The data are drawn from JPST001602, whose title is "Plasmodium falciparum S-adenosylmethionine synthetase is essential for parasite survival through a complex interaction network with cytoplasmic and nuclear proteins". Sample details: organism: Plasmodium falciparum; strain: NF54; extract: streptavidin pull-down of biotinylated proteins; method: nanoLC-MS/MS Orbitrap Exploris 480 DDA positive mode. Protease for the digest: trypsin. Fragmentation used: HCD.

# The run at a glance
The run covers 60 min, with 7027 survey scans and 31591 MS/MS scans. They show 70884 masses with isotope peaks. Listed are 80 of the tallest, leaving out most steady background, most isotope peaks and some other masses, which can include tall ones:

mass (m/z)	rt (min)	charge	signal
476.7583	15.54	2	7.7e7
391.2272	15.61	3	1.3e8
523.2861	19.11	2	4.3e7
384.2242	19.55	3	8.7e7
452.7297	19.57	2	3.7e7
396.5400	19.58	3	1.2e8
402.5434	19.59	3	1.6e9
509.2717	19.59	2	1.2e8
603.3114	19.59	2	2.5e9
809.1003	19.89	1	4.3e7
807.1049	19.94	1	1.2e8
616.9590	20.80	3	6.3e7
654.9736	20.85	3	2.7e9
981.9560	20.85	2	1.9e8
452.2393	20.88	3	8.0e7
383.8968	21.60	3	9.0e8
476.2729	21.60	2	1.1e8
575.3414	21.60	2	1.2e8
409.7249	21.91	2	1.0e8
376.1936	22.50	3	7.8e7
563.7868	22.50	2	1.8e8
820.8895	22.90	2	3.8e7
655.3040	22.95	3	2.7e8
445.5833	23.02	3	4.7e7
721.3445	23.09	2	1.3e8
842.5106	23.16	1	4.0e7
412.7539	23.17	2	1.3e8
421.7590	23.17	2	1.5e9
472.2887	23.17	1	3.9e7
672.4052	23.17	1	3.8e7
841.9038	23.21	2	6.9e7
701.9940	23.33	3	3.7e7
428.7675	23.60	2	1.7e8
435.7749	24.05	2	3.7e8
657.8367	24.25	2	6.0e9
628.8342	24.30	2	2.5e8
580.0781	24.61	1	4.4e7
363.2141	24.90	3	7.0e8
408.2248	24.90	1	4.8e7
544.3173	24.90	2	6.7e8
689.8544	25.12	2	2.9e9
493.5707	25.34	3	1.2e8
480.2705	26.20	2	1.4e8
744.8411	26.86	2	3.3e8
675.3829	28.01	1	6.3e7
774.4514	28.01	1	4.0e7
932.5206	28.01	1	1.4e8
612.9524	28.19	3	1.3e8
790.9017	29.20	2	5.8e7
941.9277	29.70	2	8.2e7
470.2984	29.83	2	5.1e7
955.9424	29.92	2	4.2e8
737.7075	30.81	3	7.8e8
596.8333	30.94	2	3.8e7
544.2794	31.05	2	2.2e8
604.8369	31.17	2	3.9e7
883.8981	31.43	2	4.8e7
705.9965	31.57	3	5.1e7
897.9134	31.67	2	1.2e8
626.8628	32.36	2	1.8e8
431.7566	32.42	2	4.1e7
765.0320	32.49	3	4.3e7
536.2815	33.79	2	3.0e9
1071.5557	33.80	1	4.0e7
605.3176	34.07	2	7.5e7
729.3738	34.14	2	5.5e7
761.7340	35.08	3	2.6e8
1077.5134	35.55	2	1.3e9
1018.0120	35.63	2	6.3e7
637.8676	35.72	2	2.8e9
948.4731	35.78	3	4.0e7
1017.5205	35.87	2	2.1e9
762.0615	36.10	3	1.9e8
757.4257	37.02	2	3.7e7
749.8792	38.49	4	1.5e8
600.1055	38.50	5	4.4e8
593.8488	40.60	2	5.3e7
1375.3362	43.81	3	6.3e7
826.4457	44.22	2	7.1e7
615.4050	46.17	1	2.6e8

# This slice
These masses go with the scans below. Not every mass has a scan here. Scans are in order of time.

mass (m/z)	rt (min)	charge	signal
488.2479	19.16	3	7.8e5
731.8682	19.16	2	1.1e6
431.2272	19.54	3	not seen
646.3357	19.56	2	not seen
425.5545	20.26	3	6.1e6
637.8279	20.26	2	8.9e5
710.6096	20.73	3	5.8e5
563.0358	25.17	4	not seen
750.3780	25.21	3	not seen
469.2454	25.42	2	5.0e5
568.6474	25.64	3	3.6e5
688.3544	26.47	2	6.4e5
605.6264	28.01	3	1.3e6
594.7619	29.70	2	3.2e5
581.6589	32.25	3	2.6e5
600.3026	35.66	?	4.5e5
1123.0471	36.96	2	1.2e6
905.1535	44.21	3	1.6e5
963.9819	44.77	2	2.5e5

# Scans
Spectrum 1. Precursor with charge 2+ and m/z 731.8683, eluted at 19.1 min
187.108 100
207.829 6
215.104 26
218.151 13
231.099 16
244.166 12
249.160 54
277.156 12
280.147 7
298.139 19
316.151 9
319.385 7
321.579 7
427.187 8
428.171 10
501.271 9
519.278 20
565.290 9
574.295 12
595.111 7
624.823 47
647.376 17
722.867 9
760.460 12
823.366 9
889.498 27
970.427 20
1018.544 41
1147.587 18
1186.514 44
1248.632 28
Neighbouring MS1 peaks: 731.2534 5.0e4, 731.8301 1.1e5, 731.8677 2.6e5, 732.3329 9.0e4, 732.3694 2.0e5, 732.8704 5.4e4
Matched peaks: y2 +AK at 218.15 | y5 +TEA at 519.28 | y6 +K at 647.38 | y7 +L at 760.46 | y8 +E at 889.50 | y9 +E at 1018.54 | y10 +E at 1147.59 | y10^2 at 574.30 | y11 +T at 1248.63 | y11^2 at 624.82 | b2 +DV at 215.10 | b3 +T at 316.15 | y5-H2O at 501.27 | y10-H2O^2 at 565.29 | b3-H2O at 298.14 | b4-H2O at 427.19 | a2 at 187.11 | parent-H2O^2 at 722.87 | TE internal at 231.10
Match: DVTEEELKTEAAK
Probability: 0.99
Other possibilities: none close

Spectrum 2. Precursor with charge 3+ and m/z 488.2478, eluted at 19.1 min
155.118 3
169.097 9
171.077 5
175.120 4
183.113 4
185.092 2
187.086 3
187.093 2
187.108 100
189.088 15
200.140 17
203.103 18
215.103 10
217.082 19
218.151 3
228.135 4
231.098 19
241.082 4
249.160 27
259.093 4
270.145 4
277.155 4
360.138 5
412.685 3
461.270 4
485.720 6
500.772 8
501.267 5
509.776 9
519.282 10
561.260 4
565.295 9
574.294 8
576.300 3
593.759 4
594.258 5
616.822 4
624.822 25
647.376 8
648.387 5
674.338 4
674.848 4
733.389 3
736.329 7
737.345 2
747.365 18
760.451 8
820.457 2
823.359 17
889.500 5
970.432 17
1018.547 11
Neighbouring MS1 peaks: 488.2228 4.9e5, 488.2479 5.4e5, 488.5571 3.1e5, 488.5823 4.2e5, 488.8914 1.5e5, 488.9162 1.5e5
The same neutral mass as scan 1, in a different charge state and at about the same time. The peaks in common include scan 1's y2, y5, y6, y7, y8, y9, y10^2 and y11^2.
Matched peaks: y2 +AK at 218.15 | y5 +TEA at 519.28 | y6 +K at 647.38 | y7 +L at 760.45 | y8 +E at 889.50 | y9 +E at 1018.55 | y9^2 at 509.78 | y10^2 +E at 574.29 | y11^2 +T at 624.82 | b2 +DV at 215.10 | y2-H2O at 200.14 | y5-H2O at 501.27 | y9-H2O^2 at 500.77 | y10-H2O^2 at 565.30 | a2 at 187.11 | TE-CO internal at 203.10 | TE internal at 231.10 | EE-H2O internal at 241.08 | EE internal at 259.09
Match: DVTEEELKTEAAK
Probability: 0.99
Other possibilities: none close
Probable second peptide in the scan: YISEFSC[Carbamidomethyl]DEGKK (3+, m/z 488.22): b2 at 277.16 | y4 at 461.27 | y5 at 576.30 | y6 at 736.33 | y7 at 823.36 | y8 at 970.43

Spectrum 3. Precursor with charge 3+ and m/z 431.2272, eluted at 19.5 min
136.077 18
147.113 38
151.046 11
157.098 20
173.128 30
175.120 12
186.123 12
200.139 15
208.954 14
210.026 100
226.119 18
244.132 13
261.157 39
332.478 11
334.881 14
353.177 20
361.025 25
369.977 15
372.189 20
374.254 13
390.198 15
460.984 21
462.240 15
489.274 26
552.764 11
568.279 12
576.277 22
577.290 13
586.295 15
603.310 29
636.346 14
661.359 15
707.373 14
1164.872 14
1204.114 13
Matched peaks: y1 +K at 147.11 | y2 +N at 261.16 | y3 +E at 390.20 | y4 +V at 489.27 | y5 +N at 603.31 | b2 +AK at 200.14 | b4 +FD at 462.24 | b5 +N at 576.28 | y2-NH3 at 244.13 | y3-H2O at 372.19
Match: AKFDNLNVENK
Probability: 0.99
Other possibilities: none close

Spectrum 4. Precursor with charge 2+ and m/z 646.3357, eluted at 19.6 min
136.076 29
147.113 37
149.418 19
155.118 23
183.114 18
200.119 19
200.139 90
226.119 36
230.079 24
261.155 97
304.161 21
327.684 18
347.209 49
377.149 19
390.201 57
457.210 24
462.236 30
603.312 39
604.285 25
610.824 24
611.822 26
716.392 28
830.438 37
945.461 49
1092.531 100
Same neutral mass as scan 3, at another charge and at about the same time. The peaks in common include scan 3's b2, b4, y1, y2, y3 and y5.
Matched peaks: y1 +K at 147.11 | y2 +N at 261.16 | y3 +E at 390.20 | y5 +NV at 603.31 | y6 +L at 716.39 | y7 +N at 830.44 | y8 +D at 945.46 | y9 +F at 1092.53 | y10^2 +K at 610.82 | b2 +AK at 200.14 | b3 +F at 347.21 | b4 +D at 462.24 | b2-NH3 at 183.11 | DN internal at 230.08 | FDN internal at 377.15
Match: AKFDNLNVENK
Probability: 0.99
Other possibilities: none close

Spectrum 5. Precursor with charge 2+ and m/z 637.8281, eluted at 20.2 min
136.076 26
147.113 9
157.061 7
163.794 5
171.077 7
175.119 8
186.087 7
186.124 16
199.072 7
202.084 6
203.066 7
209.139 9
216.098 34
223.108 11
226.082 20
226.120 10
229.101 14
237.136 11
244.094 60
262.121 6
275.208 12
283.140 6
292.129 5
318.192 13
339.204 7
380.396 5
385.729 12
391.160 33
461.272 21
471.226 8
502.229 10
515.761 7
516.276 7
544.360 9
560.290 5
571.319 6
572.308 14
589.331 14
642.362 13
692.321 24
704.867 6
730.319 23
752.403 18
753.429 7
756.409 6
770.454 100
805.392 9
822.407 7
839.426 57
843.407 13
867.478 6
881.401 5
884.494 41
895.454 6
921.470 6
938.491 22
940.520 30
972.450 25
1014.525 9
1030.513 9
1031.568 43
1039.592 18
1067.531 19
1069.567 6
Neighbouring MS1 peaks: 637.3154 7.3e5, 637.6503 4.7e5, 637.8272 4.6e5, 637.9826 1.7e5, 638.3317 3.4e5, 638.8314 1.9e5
Matched peaks: y1 +K at 147.11 | y4 +QLR at 544.36 | y6 +PE at 770.45 | y6^2 at 385.73 | y7 +N at 884.49 | y8 +F at 1031.57 | b2 +NE at 244.09 | b3 +F at 391.16 | b8 at 972.45 | y6-NH3 at 753.43 | y7-NH3 at 867.48 | y8-NH3 at 1014.53 | b2-H2O at 226.08 | a2 at 216.10 | FN internal at 262.12
Match: NEFNPEQLRK
Probability: 0.99
Other possibilities: none close
Probable second peptide in the scan: GGSDGKPMIEVSYQGEKK (3+, m/z 637.31): b3 at 202.08 | y2 at 275.21 | y4 at 461.27 | b6 at 502.23 | y5 at 589.33 | b8 at 730.32 | y7 at 839.43 | b9 at 843.41 | y8 at 938.49

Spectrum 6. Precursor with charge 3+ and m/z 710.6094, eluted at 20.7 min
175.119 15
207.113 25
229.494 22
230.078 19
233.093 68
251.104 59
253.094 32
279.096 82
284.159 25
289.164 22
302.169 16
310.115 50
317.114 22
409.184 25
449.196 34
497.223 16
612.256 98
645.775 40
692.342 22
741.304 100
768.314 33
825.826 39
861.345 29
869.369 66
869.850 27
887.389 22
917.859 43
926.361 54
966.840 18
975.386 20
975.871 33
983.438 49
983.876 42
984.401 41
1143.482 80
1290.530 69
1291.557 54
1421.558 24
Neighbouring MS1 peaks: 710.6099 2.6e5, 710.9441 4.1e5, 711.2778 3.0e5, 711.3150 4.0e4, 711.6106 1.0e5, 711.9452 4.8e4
Matched peaks: y1 +R at 175.12 | y2 +N at 289.16 | y3 +C[Carbamidomethyl] at 449.20 | y4 +Y at 612.26 | y5 +E at 741.30 | y7 +NK at 983.44 | y8 +C[Carbamidomethyl] at 1143.48 | y9 +F at 1290.53 | y9^2 at 645.78 | y10 +M at 1421.56 | y11^2 +N at 768.31 | y12^2 +D at 825.83 | y14^2 +NS at 926.36 | y15^2 +D at 983.88 | b2 +YD at 279.10 | y14-NH3^2 at 917.86 | a2 at 251.10 | DN internal at 230.08
Match: YDNSDNMFC[Carbamidomethyl]NKEYC[Carbamidomethyl]NR
Probability: 0.99
Other possibilities: none close

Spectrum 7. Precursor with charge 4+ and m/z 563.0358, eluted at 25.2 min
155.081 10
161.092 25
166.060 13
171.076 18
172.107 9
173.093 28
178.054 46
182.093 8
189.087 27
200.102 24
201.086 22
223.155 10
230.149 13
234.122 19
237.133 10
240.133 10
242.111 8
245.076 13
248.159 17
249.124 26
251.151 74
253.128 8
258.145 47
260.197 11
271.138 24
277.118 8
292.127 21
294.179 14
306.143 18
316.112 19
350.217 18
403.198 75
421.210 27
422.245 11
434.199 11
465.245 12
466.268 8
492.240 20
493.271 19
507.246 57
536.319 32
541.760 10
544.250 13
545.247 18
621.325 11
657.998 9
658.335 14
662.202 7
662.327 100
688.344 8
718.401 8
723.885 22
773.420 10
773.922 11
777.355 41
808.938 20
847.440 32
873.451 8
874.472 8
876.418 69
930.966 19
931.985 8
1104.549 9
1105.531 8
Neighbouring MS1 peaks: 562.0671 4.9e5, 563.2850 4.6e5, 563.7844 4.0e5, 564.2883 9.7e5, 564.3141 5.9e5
Matched peaks: y2 +IK at 260.20 | y7 at 847.44 | y9 +EQ at 1104.55 | y12^2 +TKI at 723.89 | y13^2 +V at 773.42 | y14^2 +A at 808.94 | y15^2 +E at 873.45 | y16^2 +D at 930.97 | b2 +ST at 189.09 | b2-H2O at 171.08 | b3-H2O at 242.11 | a2 at 161.09 | y13^2 iso1 at 773.92
Match: STAEDEAVTKIEQNTKDEIK
Probability: 0.90
Other possibilities: none close

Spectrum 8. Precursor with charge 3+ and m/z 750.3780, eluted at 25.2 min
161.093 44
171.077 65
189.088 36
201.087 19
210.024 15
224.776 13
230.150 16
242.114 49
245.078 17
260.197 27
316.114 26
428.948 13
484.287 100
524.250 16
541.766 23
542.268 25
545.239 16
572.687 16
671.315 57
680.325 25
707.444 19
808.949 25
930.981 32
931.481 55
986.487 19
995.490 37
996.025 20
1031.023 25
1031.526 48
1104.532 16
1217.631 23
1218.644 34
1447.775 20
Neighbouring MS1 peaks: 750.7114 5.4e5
Same neutral mass as scan 7, at another charge and at about the same time. Recurring here: scan 7's b2, y2, y14^2 and y16^2.
Matched peaks: y2 +IK at 260.20 | y10 at 1217.63 | y14^2 at 808.95 | y16^2 +DE at 930.98 | y17^2 +E at 995.49 | y18^2 +A at 1031.02 | b2 +ST at 189.09 | y17-H2O^2 at 986.49 | b2-H2O at 171.08 | b3-H2O at 242.11 | a2 at 161.09 | AE internal at 201.09 | TK internal at 230.15 | ED internal at 245.08 | AED internal at 316.11 | y16^2 iso1 at 931.48 | y18^2 iso1 at 1031.53 | y10 iso1 at 1218.64
Match: STAEDEAVTKIEQNTKDEIK
Probability: 0.90
Other possibilities: none close

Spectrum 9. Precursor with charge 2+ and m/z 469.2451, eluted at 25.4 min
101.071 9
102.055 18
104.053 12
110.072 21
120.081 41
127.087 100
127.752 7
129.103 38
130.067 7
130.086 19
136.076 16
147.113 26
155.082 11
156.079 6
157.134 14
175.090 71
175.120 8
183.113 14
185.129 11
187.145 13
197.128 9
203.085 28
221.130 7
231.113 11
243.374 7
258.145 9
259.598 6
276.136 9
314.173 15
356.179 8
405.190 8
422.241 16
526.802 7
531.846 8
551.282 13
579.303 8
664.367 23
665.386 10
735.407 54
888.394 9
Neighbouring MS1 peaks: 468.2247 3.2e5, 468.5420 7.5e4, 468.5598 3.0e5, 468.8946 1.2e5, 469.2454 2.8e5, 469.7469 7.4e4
Matched peaks: y1 +K at 147.11 | y3 +FQ at 422.24 | y4 +E at 551.28 | y5 +L at 664.37 | y6 +A at 735.41 | b2 +AM at 203.09 | y1-H2O at 129.10 | y1-NH3 at 130.09 | y2-NH3 at 258.15 | a2 at 175.09 | AL-CO internal at 157.13 | AL internal at 185.13 | FQ internal at 276.14 | ALE internal at 314.17 | Q immonium at 101.07 | E immonium at 102.06 | M immonium at 104.05 | F immonium at 120.08
Match: AMALEFQK
Probability: 0.99
Other possibilities: none close

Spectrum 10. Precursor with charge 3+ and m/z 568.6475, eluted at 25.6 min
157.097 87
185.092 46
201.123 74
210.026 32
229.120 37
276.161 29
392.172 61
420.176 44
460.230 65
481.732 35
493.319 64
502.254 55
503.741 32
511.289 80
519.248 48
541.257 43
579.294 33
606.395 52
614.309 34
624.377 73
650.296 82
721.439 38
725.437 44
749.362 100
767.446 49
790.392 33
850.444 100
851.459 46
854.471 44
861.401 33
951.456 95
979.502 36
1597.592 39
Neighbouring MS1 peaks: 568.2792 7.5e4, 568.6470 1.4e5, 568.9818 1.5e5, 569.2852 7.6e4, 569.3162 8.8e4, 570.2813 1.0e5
Matched peaks: y4 at 493.32 | y5 +I at 606.40 | y6 +D at 721.44 | y8 +EE at 979.50 | b5 at 511.29 | b6 +L at 624.38 | b7 +T at 725.44 | b8 +E at 854.47 | b10-NH3^2 at 541.26
Match: KGPVELTEEDIAFKK
Probability: 0.90
Other possibilities: none close

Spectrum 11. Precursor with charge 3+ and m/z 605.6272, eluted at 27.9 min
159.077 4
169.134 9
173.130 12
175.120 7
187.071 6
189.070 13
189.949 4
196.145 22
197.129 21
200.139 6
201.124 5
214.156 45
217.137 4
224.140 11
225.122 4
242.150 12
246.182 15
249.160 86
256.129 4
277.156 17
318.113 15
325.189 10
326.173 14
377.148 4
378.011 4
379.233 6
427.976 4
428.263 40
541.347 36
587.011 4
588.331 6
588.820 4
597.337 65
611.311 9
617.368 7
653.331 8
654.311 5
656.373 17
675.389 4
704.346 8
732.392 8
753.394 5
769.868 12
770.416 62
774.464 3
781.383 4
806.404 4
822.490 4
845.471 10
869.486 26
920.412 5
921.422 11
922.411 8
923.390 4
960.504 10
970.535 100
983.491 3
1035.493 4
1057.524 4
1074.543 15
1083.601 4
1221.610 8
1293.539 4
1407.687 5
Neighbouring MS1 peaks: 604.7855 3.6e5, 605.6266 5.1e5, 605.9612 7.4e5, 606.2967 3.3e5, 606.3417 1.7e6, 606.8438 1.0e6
Matched peaks: y2 +VK at 246.18 | y5 +NKE at 617.37 | y6 +D at 732.39 | y7 +L at 845.47 | y8 +D at 960.50 | y9 +N at 1074.54 | y10 +F at 1221.61 | y10^2 at 611.31 | y12 +GE at 1407.69 | y12^2 at 704.35 | y13^2 +M at 769.87 | b2 +YI at 277.16 | y9-NH3 at 1057.52 | a2 at 249.16 | MGE internal at 318.11 | FND internal at 377.15
Match: YIMGEFNDLDNKEVK
Probability: 0.99
Other possibilities: none close

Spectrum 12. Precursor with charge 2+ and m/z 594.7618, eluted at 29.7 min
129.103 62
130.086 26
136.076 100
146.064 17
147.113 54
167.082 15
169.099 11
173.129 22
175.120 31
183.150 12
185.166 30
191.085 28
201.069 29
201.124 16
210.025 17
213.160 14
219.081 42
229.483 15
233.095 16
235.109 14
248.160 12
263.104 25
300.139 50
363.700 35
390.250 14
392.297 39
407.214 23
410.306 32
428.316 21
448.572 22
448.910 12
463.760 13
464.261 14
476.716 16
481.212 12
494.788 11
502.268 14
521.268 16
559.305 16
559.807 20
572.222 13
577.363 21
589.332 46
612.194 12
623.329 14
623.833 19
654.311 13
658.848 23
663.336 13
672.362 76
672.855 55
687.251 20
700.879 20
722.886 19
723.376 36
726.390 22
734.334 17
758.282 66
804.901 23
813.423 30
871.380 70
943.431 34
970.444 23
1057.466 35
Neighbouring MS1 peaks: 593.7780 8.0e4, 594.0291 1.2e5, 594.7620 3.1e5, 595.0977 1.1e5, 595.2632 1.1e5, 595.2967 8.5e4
Matched peaks: y1 +R at 175.12 | y6 at 723.38 | y8 +C[Carbamidomethyl]S at 970.44 | y9 +S at 1057.47 | b2 +MS at 219.08 | y8-H2O^2 at 476.72 | b2-H2O at 201.07 | a2 at 191.09 | Y immonium at 136.08
Match: MSC[Carbamidomethyl]SKAYGER
Probability: 0.45
Other possibilities: none close

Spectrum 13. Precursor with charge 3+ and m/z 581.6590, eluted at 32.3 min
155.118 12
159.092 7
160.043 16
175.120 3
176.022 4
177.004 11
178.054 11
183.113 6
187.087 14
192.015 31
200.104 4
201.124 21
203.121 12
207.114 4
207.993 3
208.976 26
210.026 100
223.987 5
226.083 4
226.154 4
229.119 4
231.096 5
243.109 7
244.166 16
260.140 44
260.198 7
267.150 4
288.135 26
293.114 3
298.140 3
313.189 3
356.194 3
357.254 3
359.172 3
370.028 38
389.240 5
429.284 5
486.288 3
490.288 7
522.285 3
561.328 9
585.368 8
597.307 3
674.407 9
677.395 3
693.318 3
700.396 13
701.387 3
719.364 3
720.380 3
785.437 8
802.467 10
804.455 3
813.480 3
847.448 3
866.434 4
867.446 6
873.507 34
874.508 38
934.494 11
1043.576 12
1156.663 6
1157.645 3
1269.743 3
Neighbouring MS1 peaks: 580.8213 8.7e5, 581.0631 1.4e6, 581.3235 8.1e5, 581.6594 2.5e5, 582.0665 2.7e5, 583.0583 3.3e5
Matched peaks: y4 at 429.28 | y6 +GV at 585.37 | y7 +D at 700.40 | y8 +I at 813.48 | y10 +TE at 1043.58 | y10^2 at 522.29 | y11 +L at 1156.66 | y12 +L at 1269.74 | a2 at 203.12
Match: VMNQLLTEIDGVGPKK as its M+1 isotope
Probability: 0.70
Other possibilities: VMNQLLTEIDGVGKPK as its M+1 isotope, probability 0.10
Two adjacent residues could be the other way round.

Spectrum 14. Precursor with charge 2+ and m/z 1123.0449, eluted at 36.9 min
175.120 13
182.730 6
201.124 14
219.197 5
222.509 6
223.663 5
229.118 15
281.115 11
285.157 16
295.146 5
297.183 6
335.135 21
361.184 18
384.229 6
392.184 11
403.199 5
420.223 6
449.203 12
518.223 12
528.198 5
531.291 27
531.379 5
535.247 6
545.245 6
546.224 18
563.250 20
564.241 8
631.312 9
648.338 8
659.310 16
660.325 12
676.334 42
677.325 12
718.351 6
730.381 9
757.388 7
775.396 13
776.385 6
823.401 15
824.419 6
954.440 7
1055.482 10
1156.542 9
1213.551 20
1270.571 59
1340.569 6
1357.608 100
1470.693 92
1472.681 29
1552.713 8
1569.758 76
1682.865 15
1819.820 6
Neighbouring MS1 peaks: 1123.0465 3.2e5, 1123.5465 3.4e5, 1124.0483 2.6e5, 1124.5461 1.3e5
Matched peaks: y1 +R at 175.12 | y3 +GE at 361.18 | y5 +GI at 531.29 | y6 +E at 660.33 | y7 +Y at 823.40 | y8 +M at 954.44 | y9 +T at 1055.48 | y10 +T at 1156.54 | y11 +G at 1213.55 | y12 +G at 1270.57 | y13 +S at 1357.61 | y14 +L at 1470.69 | y15 +V at 1569.76 | y16 +I at 1682.87 | b2 +DL at 229.12 | b3 +Y at 392.18 | b4 +G at 449.20 | b5 +N at 563.25 | b6 +I at 676.33 | b7 +V at 775.40 | y13-NH3 at 1340.57 | y15-NH3 at 1552.71 | y15-H2O^2 at 776.39 | b5-H2O at 545.25 | b5-NH3 at 546.22 | b6-NH3 at 659.31 | b7-H2O at 757.39 | a2 at 201.12 | a6 at 648.34 | GNI internal at 285.16 | YGN internal at 335.14
Match: DLYGNIVLSGGTTMYEGIGER
Probability: 0.99
Other possibilities: none close

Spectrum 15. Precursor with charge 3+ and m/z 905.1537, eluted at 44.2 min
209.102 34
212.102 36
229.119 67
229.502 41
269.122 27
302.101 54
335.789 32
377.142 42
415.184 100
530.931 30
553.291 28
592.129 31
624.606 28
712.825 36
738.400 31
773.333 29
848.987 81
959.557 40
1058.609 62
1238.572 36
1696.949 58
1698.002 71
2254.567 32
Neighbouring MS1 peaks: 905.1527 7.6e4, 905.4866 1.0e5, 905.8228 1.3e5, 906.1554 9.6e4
Matched peaks: y8 at 959.56 | y9 +V at 1058.61 | y15 at 1696.95 | y15^2 at 848.99 | b2 +ID at 229.12 | b4 +AD at 415.18 | DAD internal at 302.10
Match: IDADIFDNLPNLNSLVLTNNKLEK
Probability: 0.60
Other possibilities: none close

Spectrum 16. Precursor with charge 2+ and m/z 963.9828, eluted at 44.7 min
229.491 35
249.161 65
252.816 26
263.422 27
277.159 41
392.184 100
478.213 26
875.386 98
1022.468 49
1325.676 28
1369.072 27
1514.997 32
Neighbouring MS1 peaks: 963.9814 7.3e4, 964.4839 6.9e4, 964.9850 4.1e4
Matched peaks: y4 at 478.21 | y7 +PNW at 875.39 | y8 +F at 1022.47 | b2 +YI at 277.16 | b3 +D at 392.18 | a2 at 249.16
Match: YIDIVTSLFPNWKDSE
Probability: 0.90
Other possibilities: none close

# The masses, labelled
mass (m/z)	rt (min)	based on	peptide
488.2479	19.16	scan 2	DVTEEELKTEAAK
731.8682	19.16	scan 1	DVTEEELKTEAAK
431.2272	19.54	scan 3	AKFDNLNVENK
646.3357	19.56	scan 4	AKFDNLNVENK
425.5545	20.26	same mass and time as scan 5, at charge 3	NEFNPEQLRK
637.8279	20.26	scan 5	NEFNPEQLRK
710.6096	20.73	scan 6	YDNSDNMFC[Carbamidomethyl]NKEYC[Carbamidomethyl]NR
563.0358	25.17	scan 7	STAEDEAVTKIEQNTKDEIK
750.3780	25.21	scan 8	STAEDEAVTKIEQNTKDEIK
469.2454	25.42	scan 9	AMALEFQK
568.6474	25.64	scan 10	KGPVELTEEDIAFKK
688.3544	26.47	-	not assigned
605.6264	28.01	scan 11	YIMGEFNDLDNKEVK
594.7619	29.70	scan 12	MSC[Carbamidomethyl]SKAYGER (only a guess)
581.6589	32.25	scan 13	VMNQLLTEIDGVGPKK as its M+1 isotope (uncertain)
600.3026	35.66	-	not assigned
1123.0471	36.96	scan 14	DLYGNIVLSGGTTMYEGIGER
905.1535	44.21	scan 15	IDADIFDNLPNLNSLVLTNNKLEK (uncertain)
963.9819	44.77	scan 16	YIDIVTSLFPNWKDSE